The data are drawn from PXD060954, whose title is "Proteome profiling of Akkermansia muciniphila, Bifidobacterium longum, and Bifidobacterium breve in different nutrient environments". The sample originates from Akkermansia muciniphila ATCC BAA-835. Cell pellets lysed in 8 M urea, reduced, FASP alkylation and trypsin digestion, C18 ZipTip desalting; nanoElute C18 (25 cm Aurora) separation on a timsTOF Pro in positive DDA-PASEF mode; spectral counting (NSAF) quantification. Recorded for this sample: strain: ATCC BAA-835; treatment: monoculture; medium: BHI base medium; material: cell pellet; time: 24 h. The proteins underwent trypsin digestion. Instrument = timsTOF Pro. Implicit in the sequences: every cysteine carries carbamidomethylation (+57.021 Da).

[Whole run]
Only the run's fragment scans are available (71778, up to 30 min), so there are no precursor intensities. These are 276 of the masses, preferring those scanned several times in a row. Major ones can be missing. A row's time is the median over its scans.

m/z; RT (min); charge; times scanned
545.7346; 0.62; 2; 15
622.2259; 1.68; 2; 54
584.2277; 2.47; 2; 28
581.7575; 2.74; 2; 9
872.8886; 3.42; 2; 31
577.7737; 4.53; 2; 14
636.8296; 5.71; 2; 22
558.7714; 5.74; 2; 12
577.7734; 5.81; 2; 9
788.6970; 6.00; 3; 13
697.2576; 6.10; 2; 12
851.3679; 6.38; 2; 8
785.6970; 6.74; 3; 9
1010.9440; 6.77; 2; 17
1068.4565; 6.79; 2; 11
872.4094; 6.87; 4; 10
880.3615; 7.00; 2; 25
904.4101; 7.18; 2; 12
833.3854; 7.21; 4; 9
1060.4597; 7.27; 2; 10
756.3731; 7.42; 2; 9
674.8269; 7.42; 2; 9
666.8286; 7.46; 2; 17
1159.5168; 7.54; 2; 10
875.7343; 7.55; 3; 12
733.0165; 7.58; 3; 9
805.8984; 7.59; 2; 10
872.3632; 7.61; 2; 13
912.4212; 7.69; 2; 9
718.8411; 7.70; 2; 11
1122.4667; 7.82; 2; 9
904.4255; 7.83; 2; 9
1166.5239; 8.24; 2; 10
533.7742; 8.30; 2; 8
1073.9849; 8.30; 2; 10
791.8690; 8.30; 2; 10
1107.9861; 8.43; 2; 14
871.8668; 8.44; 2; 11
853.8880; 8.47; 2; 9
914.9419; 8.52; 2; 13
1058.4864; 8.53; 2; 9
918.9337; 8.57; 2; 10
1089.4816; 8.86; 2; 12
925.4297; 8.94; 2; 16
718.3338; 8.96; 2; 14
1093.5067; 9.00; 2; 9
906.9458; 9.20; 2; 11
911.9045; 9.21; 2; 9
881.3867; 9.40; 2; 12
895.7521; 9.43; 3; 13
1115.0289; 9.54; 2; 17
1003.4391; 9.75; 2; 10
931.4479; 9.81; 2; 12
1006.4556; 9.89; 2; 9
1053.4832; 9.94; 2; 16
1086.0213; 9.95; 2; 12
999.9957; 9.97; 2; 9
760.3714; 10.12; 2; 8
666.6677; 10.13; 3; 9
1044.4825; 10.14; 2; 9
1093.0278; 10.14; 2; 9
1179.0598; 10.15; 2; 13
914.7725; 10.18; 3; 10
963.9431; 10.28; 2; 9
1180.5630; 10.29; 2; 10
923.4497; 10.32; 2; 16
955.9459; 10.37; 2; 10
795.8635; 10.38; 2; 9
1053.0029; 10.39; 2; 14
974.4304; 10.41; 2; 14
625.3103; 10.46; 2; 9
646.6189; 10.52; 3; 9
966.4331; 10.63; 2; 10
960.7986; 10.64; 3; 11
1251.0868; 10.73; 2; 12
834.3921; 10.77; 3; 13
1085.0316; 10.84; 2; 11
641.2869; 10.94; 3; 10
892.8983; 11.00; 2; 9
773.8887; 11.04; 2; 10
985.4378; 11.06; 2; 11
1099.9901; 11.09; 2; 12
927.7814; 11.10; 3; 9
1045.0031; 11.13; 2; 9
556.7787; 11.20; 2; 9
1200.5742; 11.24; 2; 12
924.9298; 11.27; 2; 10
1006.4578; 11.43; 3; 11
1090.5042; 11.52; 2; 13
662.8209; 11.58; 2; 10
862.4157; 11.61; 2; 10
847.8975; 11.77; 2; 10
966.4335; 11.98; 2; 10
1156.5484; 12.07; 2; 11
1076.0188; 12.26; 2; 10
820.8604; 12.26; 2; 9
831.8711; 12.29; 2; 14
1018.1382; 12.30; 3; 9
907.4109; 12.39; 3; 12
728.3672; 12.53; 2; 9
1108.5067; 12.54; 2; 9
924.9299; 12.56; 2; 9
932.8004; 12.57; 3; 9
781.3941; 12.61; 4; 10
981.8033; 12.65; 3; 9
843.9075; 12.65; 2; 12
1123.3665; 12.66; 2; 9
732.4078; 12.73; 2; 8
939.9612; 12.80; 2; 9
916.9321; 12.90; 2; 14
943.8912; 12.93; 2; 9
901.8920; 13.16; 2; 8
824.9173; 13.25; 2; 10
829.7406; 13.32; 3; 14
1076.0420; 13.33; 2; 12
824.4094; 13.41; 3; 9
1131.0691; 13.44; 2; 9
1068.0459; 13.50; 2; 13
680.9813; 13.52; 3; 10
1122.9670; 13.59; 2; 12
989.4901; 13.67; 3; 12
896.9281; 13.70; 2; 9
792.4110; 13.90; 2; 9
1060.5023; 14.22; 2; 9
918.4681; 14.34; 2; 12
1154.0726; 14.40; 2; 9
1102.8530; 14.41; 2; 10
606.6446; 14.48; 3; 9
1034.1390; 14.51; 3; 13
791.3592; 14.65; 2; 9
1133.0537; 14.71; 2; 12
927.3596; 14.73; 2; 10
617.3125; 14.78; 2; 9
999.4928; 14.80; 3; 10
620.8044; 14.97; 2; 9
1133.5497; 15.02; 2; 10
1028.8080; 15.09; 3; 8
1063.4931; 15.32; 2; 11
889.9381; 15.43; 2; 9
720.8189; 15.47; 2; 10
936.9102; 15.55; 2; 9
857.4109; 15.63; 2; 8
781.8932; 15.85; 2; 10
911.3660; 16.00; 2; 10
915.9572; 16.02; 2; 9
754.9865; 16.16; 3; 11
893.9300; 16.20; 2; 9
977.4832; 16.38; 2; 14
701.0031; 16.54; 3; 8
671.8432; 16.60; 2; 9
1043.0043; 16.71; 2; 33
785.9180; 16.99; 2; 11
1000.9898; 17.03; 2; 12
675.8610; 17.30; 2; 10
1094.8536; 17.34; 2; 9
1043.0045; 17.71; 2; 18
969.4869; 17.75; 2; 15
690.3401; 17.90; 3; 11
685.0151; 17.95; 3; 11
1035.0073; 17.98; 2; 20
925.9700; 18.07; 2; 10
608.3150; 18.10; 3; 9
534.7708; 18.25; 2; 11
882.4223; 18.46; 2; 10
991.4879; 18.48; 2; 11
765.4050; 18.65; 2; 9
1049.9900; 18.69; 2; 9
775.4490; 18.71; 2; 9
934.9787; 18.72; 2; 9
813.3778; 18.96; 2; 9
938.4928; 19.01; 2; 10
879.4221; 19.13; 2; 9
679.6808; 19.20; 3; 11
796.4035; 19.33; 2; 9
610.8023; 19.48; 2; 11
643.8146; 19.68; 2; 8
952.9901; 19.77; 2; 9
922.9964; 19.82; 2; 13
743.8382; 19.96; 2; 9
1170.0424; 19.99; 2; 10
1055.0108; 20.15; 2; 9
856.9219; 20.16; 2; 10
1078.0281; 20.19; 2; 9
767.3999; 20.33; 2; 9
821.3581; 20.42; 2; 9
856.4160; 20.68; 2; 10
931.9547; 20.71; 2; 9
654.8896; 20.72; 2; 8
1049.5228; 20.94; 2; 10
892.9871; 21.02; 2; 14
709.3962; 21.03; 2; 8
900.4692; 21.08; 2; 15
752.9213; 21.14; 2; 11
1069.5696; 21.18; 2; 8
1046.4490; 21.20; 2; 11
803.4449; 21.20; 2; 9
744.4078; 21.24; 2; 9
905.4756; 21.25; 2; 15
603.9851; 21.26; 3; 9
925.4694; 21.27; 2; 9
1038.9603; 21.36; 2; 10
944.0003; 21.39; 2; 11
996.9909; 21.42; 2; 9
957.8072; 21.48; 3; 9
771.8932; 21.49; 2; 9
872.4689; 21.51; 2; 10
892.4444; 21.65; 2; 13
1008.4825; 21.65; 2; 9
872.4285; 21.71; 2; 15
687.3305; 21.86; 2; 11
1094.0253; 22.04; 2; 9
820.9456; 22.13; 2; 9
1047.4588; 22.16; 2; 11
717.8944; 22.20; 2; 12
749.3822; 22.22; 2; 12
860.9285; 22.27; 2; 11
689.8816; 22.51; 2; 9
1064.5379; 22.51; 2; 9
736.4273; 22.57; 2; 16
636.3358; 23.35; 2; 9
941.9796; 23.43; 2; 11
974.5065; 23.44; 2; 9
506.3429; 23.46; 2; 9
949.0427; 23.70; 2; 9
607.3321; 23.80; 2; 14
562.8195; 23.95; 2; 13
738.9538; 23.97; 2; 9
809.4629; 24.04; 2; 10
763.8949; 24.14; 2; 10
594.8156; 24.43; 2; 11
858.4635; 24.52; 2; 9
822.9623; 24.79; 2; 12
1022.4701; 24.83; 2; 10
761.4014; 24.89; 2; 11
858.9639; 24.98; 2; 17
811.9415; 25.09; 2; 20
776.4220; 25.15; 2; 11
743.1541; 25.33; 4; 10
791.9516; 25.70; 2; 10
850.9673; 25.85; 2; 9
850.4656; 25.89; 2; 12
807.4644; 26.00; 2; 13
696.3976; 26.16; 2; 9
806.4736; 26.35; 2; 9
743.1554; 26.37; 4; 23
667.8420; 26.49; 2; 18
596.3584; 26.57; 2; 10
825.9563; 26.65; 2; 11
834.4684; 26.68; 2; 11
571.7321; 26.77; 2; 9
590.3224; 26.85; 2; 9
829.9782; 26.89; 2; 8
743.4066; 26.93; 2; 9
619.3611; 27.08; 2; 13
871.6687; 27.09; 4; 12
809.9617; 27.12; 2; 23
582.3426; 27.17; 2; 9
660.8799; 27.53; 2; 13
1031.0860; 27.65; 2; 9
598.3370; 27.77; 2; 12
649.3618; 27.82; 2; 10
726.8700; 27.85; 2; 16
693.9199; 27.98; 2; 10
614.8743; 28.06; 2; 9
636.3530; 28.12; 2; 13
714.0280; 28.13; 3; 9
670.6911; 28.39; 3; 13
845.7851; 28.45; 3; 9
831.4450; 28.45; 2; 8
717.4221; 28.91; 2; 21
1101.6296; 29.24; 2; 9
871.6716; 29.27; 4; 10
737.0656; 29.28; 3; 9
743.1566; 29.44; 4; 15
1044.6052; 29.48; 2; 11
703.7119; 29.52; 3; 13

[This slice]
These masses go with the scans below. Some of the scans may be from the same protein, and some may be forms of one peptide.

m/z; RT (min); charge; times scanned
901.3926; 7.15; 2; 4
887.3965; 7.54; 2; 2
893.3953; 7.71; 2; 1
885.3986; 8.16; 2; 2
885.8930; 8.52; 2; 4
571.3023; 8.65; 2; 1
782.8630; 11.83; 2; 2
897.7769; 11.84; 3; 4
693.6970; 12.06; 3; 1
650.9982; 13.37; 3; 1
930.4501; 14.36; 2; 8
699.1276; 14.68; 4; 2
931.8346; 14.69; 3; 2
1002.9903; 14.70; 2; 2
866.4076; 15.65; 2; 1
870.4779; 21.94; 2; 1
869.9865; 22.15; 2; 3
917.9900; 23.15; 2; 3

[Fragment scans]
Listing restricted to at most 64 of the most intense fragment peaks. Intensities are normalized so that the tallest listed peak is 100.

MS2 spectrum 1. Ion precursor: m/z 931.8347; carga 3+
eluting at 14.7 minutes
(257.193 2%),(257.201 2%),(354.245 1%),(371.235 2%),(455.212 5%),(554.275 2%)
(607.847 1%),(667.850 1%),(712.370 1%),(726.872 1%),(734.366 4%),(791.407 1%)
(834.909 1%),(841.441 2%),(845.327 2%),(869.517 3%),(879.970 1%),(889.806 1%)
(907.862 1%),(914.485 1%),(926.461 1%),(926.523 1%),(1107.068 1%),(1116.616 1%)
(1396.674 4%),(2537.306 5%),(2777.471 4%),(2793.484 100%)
Fragment matches: b2 257.201 | b3 354.245 | y3 371.235 | b14++ 734.366 | y8 869.517 | b13 1396.674 | y25 2537.306 | prec 2793.484
Peptide candidates: {"KKPVEEVPETDGSAIVSGTEAAVKPVR": "60%"}
Protein: Transcription termination factor Rho (rho, B2UQ10), if the peptide is right

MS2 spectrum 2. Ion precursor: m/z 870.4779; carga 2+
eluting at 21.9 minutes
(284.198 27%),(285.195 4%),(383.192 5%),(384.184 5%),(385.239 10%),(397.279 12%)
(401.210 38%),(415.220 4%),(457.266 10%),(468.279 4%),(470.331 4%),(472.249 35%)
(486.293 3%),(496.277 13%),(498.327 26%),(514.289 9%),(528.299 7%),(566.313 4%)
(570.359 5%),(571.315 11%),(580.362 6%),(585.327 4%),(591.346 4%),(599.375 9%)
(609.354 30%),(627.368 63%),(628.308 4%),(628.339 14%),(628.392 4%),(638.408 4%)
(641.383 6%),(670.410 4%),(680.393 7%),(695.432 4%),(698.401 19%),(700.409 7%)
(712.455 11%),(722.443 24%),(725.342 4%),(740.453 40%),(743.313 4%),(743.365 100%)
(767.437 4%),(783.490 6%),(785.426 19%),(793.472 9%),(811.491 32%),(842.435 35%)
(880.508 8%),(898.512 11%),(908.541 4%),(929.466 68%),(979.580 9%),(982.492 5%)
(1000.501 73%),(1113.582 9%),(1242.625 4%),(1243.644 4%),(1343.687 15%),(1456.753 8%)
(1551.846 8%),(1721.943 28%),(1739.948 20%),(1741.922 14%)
Fragment matches: b3 284.198 | y3-NH3 384.184 | b4 397.279 | y3 401.210 | internal-TEIA 415.220 | internal-LLTE 457.266 | a5 470.331 | y4 472.249 | b5 498.327 | y5 571.315 | a6 599.375 | b6-H2O 609.354 | b6 627.368 | y6 628.339 | a7 712.455 | b7-H2O 722.443 | b7 740.453 | y7 743.365 | a8 783.490 | y15++ 785.426 | b8-H2O 793.472 | b8 811.491 | y8 842.435 | b9-H2O 880.508 | b9 898.512 | y9 929.466 | b10-H2O 979.580 | y10-H2O 982.492 | y10 1000.501 | y11 1113.582 | y12 1242.625 | y13 1343.687 | y14 1456.753 | y15-H2O 1551.846 | prec 1739.948
Peptide candidates: {"GILLTEIASVN(+0.98)GVAPER": "99%"}
Protein: Transcription termination factor Rho (rho, B2UQ10)

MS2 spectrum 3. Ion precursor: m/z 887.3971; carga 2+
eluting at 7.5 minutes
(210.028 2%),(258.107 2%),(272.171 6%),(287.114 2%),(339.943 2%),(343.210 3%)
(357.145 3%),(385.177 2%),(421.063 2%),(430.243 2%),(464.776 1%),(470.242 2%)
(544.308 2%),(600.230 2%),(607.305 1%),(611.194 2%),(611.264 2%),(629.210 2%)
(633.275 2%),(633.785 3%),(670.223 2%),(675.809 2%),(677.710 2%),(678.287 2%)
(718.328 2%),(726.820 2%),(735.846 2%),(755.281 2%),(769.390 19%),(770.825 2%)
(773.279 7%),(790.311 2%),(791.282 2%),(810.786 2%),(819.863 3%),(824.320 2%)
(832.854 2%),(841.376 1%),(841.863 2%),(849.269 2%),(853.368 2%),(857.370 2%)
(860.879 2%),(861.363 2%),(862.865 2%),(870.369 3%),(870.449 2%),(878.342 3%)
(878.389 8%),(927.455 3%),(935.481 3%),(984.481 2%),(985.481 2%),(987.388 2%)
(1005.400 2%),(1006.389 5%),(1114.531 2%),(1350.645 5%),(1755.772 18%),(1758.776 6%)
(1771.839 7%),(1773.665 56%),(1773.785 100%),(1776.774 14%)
Fragment matches: y2 272.171 | b2-H2O 287.114 | y3 343.210 | y4 430.243 | y14-NH3++ 726.820 | y7 769.390 | b6-NH3 773.279 | b6 790.311 | y8 870.449 | prec-H2O++ 878.389 | y9 927.455 | y10 984.481 | y10 iso1 985.481 | b9-H2O 987.388 | b9 1005.400 | prec 1773.785
Peptide candidates: {"W(+3.99)NNNQEGGTPQNSAPR": "40%"}
Protein: Transcription termination factor Rho (rho, B2UQ10), if the peptide is right

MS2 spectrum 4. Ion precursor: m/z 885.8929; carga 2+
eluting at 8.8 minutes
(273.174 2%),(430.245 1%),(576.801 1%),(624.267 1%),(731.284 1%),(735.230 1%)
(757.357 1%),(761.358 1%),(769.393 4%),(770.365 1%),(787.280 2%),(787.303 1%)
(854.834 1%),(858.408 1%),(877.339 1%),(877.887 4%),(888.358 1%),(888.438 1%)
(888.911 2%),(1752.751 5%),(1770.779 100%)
Fragment matches: y4 430.245 | y7 769.393 | b6 787.303 | prec 1770.779
Peptide candidates: {"WN(+0.98)NNQEGGTPQNSAPR": "20%", "WNN(+0.98)NQEGGTPQNSAPR": "20%", "WNNN(+0.98)QEGGTPQNSAPR": "15%"}
Same sequence; the site is what is uncertain.
Protein: Transcription termination factor Rho (rho, B2UQ10), if the peptide is right

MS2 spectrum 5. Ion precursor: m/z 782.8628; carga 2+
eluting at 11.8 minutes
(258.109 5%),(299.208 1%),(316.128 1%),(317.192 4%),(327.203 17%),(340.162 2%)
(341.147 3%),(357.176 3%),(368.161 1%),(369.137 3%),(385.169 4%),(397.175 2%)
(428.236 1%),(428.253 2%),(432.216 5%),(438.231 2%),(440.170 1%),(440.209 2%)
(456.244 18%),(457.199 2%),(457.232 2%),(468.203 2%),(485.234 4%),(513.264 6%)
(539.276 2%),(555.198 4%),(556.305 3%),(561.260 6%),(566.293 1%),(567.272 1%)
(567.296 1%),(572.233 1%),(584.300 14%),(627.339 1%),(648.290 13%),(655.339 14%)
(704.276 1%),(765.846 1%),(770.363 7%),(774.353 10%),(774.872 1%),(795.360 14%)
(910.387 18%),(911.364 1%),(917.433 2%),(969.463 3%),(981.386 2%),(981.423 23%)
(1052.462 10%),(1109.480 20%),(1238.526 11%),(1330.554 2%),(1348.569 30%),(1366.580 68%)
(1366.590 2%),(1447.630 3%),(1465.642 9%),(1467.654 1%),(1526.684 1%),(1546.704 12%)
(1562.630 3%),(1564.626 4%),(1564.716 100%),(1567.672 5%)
Fragment matches: internal-QE 258.109 | a3 299.208 | y3 317.192 | b3 327.203 | internal-VQE 357.176 | y4 432.216 | b4-H2O 438.231 | b4 456.244 | b5 513.264 | a6 556.305 | y5 561.260 | b6-H2O 566.293 | b6-NH3 567.272 | b6 584.300 | a7 627.339 | y6 648.290 | b7 655.339 | b8 770.363 | prec-NH3++ 774.353 | y7 795.360 | y8 910.387 | b9 917.433 | y9 981.423 | y10 1052.462 | y11 1109.480 | y12 1238.526 | y13-H2O 1348.569 | y13 1366.590 | y14-H2O 1447.630 | y14 1465.642 | prec 1564.716
Peptide candidates: {"VVQEGAADFSEDAAR": "99%"}
Protein: Transcription termination factor Rho (rho, B2UQ10)

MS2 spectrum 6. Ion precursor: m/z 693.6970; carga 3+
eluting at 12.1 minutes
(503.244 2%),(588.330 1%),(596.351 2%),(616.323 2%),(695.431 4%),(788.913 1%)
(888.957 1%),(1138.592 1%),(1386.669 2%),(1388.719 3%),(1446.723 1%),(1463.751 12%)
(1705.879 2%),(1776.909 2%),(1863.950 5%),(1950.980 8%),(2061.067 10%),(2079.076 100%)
Fragment matches: b5 503.244 | a6 588.330 | y5 596.351 | b6 616.323 | y6 695.431 | y14++ 788.913 | y16++ 888.957 | y10 1138.592 | y13-NH3 1446.723 | y13 1463.751 | y15 1705.879 | y16 1776.909 | y17 1863.950 | y18 1950.980 | prec 2079.076
Peptide candidates: {"KSSAEIPVEEAQDVPARPR": "99%"}
Protein: Transcription termination factor Rho (rho, B2UQ10)

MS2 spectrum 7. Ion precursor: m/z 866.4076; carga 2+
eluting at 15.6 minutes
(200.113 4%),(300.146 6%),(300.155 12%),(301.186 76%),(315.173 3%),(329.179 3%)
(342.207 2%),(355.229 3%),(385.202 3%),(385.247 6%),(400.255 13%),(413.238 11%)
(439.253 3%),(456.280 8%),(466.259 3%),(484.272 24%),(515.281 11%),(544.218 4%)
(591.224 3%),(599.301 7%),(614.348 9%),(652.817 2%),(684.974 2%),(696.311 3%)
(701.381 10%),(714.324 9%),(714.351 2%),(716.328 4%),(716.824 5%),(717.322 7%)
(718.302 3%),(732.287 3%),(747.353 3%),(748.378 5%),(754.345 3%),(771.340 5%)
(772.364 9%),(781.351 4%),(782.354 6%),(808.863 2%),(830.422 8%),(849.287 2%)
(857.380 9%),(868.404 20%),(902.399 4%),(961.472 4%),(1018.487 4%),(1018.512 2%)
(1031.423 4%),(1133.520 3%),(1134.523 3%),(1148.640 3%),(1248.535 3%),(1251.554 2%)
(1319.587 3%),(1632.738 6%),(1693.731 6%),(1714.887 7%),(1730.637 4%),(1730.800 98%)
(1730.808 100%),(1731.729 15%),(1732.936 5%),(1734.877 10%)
Fragment matches: b3 300.155 | y3 301.186 | y4 400.255 | b4 413.238 | a5 456.280 | b5-H2O 466.259 | b5 484.272 | y5 515.281 | b6 599.301 | y6 614.348 | b7-H2O 696.311 | y7 701.381 | b7 714.324 | y14++ 716.824 | y14++ iso1 717.322 | b8 771.340 | y15++ 781.351 | y8 830.422 | b9 902.399 | y9 961.472 | y10 1018.487 | b10 1031.423 | y11 1133.520 | y11 iso1 1134.523 | y12 1248.535 | y13 1319.587 | y16 1632.738
Peptide candidates: {"VAELADDGMESVDVPGK": "99%"}
Protein: Transcription termination factor Rho (rho, B2UQ10)

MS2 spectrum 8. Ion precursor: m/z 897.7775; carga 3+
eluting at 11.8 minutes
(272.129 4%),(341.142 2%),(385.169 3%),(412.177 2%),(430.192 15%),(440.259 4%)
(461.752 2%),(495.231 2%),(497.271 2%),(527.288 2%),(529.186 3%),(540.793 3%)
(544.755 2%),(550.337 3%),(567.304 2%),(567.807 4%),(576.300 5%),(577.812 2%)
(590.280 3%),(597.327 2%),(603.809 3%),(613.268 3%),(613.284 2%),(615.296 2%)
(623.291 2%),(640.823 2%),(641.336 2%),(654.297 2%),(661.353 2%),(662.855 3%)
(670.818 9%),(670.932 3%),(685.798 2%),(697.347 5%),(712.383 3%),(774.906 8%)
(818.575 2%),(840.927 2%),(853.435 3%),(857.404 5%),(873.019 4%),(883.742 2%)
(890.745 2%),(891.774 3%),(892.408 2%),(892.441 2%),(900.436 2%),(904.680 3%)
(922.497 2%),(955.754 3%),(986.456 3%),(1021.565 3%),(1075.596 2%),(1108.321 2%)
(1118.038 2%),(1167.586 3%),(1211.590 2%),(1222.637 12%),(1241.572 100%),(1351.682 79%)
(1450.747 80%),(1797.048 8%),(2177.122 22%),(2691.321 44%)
Fragment matches: b4-H2O 341.142 | internal-PGTE 385.169 | b5-H2O 412.177 | b5 430.192 | y4 440.259 | y5 527.288 | b11++ 540.793 | b12-H2O++ 567.304 | b12++ 576.300 | y13++ 670.818 | b18++ 853.435 | y8 857.404 | prec-H2O+++ 891.774 | y9 986.456 | b23-NH3++ 1118.038 | b13 1222.637 | y12 1241.572 | b14 1351.682 | b15 1450.747 | prec 2691.321
Peptide candidates: {"SAAEAPVKPQTAAEVPGTEQDSSPAPR": "90%"}
Protein: Transcription termination factor Rho (rho, B2UQ10)

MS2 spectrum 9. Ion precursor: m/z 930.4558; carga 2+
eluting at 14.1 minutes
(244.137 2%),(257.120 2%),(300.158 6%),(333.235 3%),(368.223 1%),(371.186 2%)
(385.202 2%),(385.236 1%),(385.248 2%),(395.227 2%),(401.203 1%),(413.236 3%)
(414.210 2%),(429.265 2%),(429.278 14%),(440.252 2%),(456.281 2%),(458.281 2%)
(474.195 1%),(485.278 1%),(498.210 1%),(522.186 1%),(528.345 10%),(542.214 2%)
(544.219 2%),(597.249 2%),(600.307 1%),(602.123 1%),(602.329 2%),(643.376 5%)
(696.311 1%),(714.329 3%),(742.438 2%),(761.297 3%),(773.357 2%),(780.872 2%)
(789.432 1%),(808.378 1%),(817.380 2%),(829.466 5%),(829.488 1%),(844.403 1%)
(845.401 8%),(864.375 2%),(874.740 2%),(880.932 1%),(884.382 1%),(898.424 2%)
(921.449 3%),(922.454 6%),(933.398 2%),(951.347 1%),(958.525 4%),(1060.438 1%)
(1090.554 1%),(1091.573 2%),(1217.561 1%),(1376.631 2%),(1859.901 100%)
Relative to scan 7, the neutral mass is about 128.10 Da heavier. The peaks in common include scan 7's b3, b4 and b7. Shifted by that mass: that scan's y3 to 429.278 (y4 here), y4 to 528.345 (y5 here), y5 to 643.376 (y6 here), y6 to 742.438 (y7 here), y7 to 829.488 (y8 here).
Fragment matches: b3 300.158 | b4-H2O 395.227 | internal-SVDV 401.203 | b4 413.236 | y4 429.278 | y5 528.345 | y6 643.376 | b7-H2O 696.311 | b7 714.329 | y7 742.438 | y15++ 780.872 | y8 829.488 | y16++ 845.401 | y17++ 880.932 | b9-H2O 884.382 | prec-H2O++ 921.449 | y9 958.525 | y13 1376.631 | prec 1859.901
Peptide candidates: {"VAELADDGMESVDVPGKK": "99%"}
Protein: Transcription termination factor Rho (rho, B2UQ10)

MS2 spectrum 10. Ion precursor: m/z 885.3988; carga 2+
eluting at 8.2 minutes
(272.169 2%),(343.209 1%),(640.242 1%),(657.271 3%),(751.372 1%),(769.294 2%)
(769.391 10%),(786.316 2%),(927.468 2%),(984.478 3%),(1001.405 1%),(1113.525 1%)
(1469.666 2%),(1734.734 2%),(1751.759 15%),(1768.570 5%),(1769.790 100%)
Fragment matches: y2 272.169 | y3 343.209 | b5-NH3 640.242 | b5 657.271 | y7-H2O 751.372 | b6-NH3 769.294 | y7 769.391 | b6 786.316 | y9 927.468 | y10 984.478 | b9 1001.405 | y11 1113.525 | y14 1469.666 | prec 1769.790
Peptide candidates: {"WNNNQEGGTPQNSAPR": "90%"}
Protein: Transcription termination factor Rho (rho, B2UQ10)

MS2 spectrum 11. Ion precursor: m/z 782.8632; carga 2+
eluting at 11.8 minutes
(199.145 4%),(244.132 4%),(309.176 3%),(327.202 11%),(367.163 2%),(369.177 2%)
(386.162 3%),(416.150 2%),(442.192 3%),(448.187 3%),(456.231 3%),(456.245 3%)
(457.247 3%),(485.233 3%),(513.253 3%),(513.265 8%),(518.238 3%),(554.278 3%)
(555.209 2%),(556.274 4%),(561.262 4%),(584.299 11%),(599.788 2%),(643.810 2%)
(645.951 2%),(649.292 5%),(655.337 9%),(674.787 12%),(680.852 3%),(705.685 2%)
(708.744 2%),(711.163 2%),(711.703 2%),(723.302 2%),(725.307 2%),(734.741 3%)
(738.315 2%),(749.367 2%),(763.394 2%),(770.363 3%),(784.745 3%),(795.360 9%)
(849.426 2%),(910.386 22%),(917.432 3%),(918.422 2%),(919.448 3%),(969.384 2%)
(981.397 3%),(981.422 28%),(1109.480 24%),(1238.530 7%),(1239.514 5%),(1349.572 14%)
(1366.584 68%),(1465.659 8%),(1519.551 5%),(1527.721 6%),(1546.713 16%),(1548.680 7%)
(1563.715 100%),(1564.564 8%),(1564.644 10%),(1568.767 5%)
The same precursor as scan 5 and at about the same time. Recurring here: scan 5's y5, y7, y8, y9, y11, y12, y13 and y14.
Fragment matches: b2 199.145 | b3 327.202 | internal-QEGA 386.162 | b4 456.245 | b5 513.265 | y5 561.262 | b6 584.299 | b7 655.337 | y13-H2O++ 674.787 | b8 770.363 | y7 795.360 | y8 910.386 | b9 917.432 | y9 981.422 | y11 1109.480 | y12 1238.530 | y13 1366.584 | y14 1465.659
Peptide candidates: {"VVQEGAADFSEDAAR": "99%"}
Protein: Transcription termination factor Rho (rho, B2UQ10)

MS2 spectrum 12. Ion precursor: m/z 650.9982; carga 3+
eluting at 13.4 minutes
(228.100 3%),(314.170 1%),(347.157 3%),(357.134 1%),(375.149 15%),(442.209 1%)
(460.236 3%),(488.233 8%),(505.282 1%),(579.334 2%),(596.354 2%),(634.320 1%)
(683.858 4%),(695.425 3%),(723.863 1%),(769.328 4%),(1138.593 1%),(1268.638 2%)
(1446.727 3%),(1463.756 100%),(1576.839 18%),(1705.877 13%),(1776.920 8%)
Compared with scan 6, the neutral mass is about 128.10 Da lighter. The peaks in common include that scan's y5, y6, y10, y13, y15 and y16. Shifted by that mass: that scan's b5 to 375.149 (b4 here), b6 to 488.233 (b5 here).
Fragment matches: b3-H2O 228.100 | internal-AEI 314.170 | a4 347.157 | b4 375.149 | a5 460.236 | b5 488.233 | y9++ 505.282 | y5-NH3 579.334 | y5 596.354 | y11++ 634.320 | y12++ 683.858 | y6 695.425 | y13-NH3++ 723.863 | y10 1138.593 | y13-NH3 1446.727 | y13 1463.756 | y14 1576.839 | y15 1705.877 | y16 1776.920
Peptide candidates: {"SSAEIPVEEAQDVPARPR": "99%"}
Protein: Transcription termination factor Rho (rho, B2UQ10)

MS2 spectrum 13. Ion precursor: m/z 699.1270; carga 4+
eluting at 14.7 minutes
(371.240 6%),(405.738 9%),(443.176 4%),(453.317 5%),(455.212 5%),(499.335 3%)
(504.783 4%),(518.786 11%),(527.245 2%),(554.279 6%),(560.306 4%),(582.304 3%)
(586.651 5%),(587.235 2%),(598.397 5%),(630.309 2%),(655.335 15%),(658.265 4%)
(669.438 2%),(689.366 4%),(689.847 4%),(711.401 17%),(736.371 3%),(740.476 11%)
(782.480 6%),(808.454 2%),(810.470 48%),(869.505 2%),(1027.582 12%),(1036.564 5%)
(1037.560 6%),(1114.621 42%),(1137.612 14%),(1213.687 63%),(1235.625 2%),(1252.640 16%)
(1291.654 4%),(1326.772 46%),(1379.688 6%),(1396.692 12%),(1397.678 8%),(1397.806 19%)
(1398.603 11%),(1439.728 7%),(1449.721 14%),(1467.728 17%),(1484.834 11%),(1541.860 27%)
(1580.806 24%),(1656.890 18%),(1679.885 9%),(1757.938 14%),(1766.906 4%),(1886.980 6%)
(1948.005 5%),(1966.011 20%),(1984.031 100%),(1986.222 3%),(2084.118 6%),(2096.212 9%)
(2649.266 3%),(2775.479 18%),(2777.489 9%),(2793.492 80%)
Fragment matches: y3 371.240 | b7++ 405.738 | internal-PETD 443.176 | b4 453.317 | internal-PVEE 455.212 | y4 499.335 | b9++ 518.786 | internal-PVEEV 554.279 | b10-H2O++ 560.306 | y18+++ 586.651 | y5 598.397 | b12++ 655.335 | y6 669.438 | b13-H2O++ 689.847 | b6 711.401 | y7 740.476 | a7 782.480 | b7 810.470 | y10 1027.582 | b9 1036.564 | b9 iso1 1037.560 | y11 1114.621 | b10 1137.612 | y12 1213.687 | b11 1252.640 | b12-H2O 1291.654 | y13 1326.772 | b13 1396.692 | y14 1397.806 | a14 1439.728 | b14-H2O 1449.721 | b14 1467.728 | y15 1484.834 | y16 1541.860 | b15 1580.806 | y17 1656.890 | b16 1679.885 | y18 1757.938 | b17 1766.906 | y19 1886.980 | y20-H2O 1966.011 | y20 1984.031 | prec 2793.492
Peptide candidates: {"KKPVEEVPETDGSAIVSGTEAAVKPVR": "99%"}
Protein: Transcription termination factor Rho (rho, B2UQ10)

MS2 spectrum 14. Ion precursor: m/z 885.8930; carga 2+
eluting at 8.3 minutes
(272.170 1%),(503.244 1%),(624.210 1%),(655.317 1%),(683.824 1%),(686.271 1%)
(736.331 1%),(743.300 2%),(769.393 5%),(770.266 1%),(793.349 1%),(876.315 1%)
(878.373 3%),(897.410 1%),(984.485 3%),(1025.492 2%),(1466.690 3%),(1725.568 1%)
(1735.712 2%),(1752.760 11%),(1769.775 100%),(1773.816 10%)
Fragment matches: y2 272.170 | y6-NH3 655.317 | y7 769.393 | b6-NH3 770.266 | y10 984.485
Peptide candidates: {"WN(+0.98)NNQEGGTPQNSAPR": "20%", "WNN(+0.98)NQEGGTPQNSAPR": "20%", "WNNN(+0.98)QEGGTPQNSAPR": "15%"}
Same sequence; the site is what is uncertain.
Protein: Transcription termination factor Rho (rho, B2UQ10), if the peptide is right

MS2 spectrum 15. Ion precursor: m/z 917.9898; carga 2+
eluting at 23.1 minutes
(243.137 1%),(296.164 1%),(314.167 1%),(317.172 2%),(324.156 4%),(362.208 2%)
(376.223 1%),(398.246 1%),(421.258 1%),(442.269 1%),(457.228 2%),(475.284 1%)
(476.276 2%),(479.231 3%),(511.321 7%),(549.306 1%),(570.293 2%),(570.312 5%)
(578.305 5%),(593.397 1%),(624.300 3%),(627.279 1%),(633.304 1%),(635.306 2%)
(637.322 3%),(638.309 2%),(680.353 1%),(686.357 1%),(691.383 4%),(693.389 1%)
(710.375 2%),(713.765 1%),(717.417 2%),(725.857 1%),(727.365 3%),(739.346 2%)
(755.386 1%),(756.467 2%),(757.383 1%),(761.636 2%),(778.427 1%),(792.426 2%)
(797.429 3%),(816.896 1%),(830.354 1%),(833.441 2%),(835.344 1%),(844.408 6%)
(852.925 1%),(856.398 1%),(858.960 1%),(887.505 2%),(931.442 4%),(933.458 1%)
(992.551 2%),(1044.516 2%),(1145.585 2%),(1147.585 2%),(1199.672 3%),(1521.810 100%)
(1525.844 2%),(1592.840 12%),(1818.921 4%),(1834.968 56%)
Fragment matches: b2 243.137 | b3-H2O 296.164 | b3 314.167 | internal-PPE 324.156 | y3 362.208 | y4 475.284 | internal-PPEPVD 635.306 | b6 637.322 | y6 717.417 | b8 833.441 | y8 887.505 | y14 1521.810 | y15 1592.840 | prec 1834.968
Peptide candidates: {"ELAPPEPVDGLLEITNK": "99%"}
Protein: Transcription termination factor Rho (rho, B2UQ10)

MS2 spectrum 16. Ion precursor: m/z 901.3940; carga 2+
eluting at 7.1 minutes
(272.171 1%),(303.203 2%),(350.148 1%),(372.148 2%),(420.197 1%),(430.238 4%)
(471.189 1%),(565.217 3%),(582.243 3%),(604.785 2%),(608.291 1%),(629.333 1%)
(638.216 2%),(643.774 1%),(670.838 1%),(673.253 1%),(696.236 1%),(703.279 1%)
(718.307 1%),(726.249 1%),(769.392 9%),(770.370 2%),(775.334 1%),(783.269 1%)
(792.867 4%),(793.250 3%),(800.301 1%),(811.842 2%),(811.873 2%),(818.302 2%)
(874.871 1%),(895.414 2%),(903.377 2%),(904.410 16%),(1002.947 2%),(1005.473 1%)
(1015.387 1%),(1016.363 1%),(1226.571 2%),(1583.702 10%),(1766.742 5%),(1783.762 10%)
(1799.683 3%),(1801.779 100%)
Fragment matches: y2 272.171 | y4 430.238 | y7 769.392 | b6 818.302 | b9-H2O 1015.387 | b9-NH3 1016.363 | y15 1583.702 | prec 1801.779
Peptide candidates: {"W(+31.99)NNNQEGGTPQNSAPR": "40%"}
Protein: Transcription termination factor Rho (rho, B2UQ10), if the peptide is right

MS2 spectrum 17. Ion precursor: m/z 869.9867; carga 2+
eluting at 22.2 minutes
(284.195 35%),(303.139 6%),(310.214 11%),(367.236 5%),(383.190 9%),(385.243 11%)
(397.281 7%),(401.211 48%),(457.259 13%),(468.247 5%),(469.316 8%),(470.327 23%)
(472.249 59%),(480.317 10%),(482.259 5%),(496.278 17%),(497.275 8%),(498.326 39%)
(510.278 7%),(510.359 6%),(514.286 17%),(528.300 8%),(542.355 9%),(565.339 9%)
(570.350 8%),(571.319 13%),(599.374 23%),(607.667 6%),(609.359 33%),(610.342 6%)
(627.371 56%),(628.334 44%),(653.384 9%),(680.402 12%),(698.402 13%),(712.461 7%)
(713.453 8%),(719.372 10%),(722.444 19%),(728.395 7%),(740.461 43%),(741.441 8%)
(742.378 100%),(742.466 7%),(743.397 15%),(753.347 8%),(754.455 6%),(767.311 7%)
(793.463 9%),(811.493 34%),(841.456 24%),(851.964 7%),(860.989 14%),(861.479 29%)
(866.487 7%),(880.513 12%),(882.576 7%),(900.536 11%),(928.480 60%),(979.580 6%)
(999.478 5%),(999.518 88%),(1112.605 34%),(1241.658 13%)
Compared with scan 2, the neutral mass is about 0.98 Da lighter. Recurring here: scan 2's b5, b6, b7, b8, y3, y4, y5 and y6. Moved by the same mass: scan 2's y7 to 742.378, y8 to 841.456, y9 to 928.480, y10 to 999.518, y11 to 1112.605.
Fragment matches: b3 284.195 | b4 397.281 | y3 401.211 | y4 472.249 | b5-H2O 480.317 | b5 498.326 | y5 571.319 | a6 599.374 | b6-H2O 609.359 | y6-H2O 610.342 | b6 627.371 | y6 628.334 | a7 712.461 | b7-H2O 722.444 | y14++ 728.395 | b7 740.461 | y7 742.378 | b8 811.493 | y8 841.456 | prec-H2O++ 860.989 | prec-NH3++ 861.479 | b9-H2O 880.513 | y9 928.480 | b10-H2O 979.580 | y10 999.518 | y11 1112.605 | y12 1241.658
Peptide candidates: {"GILLTEIASVNGVAPER": "99%"}
Protein: Transcription termination factor Rho (rho, B2UQ10)

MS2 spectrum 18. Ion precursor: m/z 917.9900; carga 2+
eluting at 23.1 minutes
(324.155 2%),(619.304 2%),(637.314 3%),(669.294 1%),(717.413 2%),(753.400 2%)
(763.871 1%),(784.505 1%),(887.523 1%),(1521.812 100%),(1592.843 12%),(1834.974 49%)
The same precursor as scan 15 and at about the same time. Shared peaks include scan 15's b6, y6, y8, y14 and y15.
Fragment matches: internal-PPE 324.155 | b6-H2O 619.304 | b6 637.314 | y6 717.413 | y8 887.523 | y14 1521.812 | y15 1592.843 | prec 1834.974
Peptide candidates: {"ELAPPEPVDGLLEITNK": "90%"}
Protein: Transcription termination factor Rho (rho, B2UQ10)

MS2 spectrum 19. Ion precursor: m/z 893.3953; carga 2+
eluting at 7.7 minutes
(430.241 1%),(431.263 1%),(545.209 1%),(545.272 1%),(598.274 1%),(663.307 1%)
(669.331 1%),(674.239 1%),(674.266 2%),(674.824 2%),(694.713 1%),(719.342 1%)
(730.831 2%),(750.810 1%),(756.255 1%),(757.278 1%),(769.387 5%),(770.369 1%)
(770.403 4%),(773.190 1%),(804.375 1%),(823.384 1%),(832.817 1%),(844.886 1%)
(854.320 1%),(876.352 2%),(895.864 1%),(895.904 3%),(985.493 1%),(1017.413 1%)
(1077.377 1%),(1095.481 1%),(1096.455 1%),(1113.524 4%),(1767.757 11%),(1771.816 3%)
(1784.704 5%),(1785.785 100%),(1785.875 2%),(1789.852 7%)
Fragment matches: y4 430.241 | b4 545.209 | y7 769.387 | b9 1017.413 | b10-H2O 1096.455 | y11 1113.524 | prec 1785.785
Peptide candidates: {"W(+15.99)NNNQEGGTPQNSAPR": "35%"}
Protein: Transcription termination factor Rho (rho, B2UQ10), if the peptide is right

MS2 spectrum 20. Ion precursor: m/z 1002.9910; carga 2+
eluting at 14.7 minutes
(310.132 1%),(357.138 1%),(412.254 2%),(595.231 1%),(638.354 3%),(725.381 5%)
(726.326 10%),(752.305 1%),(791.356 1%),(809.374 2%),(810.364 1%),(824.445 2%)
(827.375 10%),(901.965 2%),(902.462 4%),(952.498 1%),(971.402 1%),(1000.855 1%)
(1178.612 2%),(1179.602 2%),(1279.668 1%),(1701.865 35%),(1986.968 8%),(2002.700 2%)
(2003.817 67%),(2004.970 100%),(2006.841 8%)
Fragment matches: y4 412.254 | b6-H2O 595.231 | y6 638.354 | y7 725.381 | b7 726.326 | b8-H2O 809.374 | y8 824.445 | b8 827.375 | y17++ 901.965 | y9 952.498 | y11 1178.612 | y12 1279.668 | y16 1701.865 | prec 2004.970
Peptide candidates: {"SDTPPDLTPEQVSPEPAPK": "99%"}
Protein: Transcription termination factor Rho (rho, B2UQ10)

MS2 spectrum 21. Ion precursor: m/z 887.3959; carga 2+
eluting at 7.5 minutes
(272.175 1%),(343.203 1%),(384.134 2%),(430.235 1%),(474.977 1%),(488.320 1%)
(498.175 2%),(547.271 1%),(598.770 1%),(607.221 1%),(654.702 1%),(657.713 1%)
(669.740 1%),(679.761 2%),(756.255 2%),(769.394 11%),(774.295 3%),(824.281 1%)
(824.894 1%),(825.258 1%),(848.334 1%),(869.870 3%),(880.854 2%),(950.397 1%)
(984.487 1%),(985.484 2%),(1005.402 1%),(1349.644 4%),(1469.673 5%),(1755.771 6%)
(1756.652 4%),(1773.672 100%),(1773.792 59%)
Fragment matches: y2 272.175 | y7 769.394 | y10 984.487 | b9 1005.402 | y14 1469.673 | prec 1773.792
Peptide candidates: {"W(+3.99)NNNQEGGTPQNSAPR": "40%"}
Protein: Transcription termination factor Rho (rho, B2UQ10), if the peptide is right

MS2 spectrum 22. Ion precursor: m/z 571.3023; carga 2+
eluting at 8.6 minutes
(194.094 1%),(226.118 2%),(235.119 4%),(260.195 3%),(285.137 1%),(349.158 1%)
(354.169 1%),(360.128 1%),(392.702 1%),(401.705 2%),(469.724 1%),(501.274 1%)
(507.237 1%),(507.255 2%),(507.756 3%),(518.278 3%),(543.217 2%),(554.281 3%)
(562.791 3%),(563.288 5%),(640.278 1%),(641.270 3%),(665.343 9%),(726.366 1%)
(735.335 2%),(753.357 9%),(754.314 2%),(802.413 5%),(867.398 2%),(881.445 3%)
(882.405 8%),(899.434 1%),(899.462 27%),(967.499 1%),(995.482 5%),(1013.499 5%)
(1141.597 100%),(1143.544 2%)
Fragment matches: b2-NH3 226.118 | y2 260.195 | internal-NPH 349.158 | y6-H2O++ 392.702 | y6++ 401.705 | y8++ 507.255 | y4 518.278 | internal-HFEE 543.217 | prec-NH3++ 562.791 | y5 665.343 | b6 753.357 | y6 802.413 | y7-H2O 881.445 | b7 882.405 | y7 899.462 | a8 967.499 | b8 995.482 | y8 1013.499 | prec 1141.597
Peptide candidates: {"KNPHFEELK": "99%"}
Protein: Transcription termination factor Rho (rho, B2UQ10)

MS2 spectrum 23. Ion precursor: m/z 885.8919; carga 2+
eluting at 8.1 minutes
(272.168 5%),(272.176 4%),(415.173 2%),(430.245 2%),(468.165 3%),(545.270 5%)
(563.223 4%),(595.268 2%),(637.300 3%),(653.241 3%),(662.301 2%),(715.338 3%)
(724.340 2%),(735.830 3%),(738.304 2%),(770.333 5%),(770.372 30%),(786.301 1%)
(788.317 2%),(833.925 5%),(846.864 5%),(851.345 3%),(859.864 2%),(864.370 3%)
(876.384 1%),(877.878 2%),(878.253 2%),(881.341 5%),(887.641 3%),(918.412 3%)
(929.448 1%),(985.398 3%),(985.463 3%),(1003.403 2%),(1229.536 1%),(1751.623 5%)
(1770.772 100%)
Relative to scan 10, this peptide measures about 0.99 Da heavier. The peaks in common include that scan's b6 and y2. Moved by the same mass: scan 10's y7 to 770.372, y10 to 985.463.
Fragment matches: y2 272.168 | b3 415.173 | y4 430.245 | y5 545.270 | y14++ 735.830 | y7 770.372 | b6 786.301 | y10 985.463 | prec 1770.772
Peptide candidates: {"WNNNQEGGTPQN(+0.98)SAPR": "85%"}
Protein: Transcription termination factor Rho (rho, B2UQ10)

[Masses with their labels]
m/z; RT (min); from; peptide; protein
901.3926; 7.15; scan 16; W(+31.99)NNNQEGGTPQNSAPR (only a guess); rho, if the peptide is right
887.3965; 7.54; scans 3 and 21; W(+3.99)NNNQEGGTPQNSAPR (only a guess); rho, if the peptide is right
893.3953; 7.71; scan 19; W(+15.99)NNNQEGGTPQNSAPR (only a guess); rho, if the peptide is right
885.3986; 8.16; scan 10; WNNNQEGGTPQNSAPR; rho
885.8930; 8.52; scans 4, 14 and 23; WNNNQEGGTPQN(+0.98)SAPR; rho
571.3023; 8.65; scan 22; KNPHFEELK; rho
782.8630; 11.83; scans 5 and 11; VVQEGAADFSEDAAR; rho
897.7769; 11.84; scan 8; SAAEAPVKPQTAAEVPGTEQDSSPAPR; rho
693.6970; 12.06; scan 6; KSSAEIPVEEAQDVPARPR; rho
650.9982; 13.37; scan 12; SSAEIPVEEAQDVPARPR; rho
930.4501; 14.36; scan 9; VAELADDGMESVDVPGKK; rho
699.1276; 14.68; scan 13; KKPVEEVPETDGSAIVSGTEAAVKPVR; rho
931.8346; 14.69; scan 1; KKPVEEVPETDGSAIVSGTEAAVKPVR (uncertain); rho, if the peptide is right
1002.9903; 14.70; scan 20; SDTPPDLTPEQVSPEPAPK; rho
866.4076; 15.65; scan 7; VAELADDGMESVDVPGK; rho
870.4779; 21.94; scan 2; GILLTEIASVN(+0.98)GVAPER; rho
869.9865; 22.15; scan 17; GILLTEIASVNGVAPER; rho
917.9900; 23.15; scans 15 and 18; ELAPPEPVDGLLEITNK; rho

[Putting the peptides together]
- Scans 2, 5, 6, 7, 8, 9, 10, 11, 12, 13, 15, 17, 18, 20, 22 and 23: 12 peptides of Transcription termination factor Rho (rho, B2UQ10). These scans cover residues 2-20, 29-55, 63-80, 84-102, 108-134, 208-222, 271-303, 350-366 and 369-377 of its 659 residues. Scans 1, 3, 4, 14, 16, 19 and 21 may belong here too.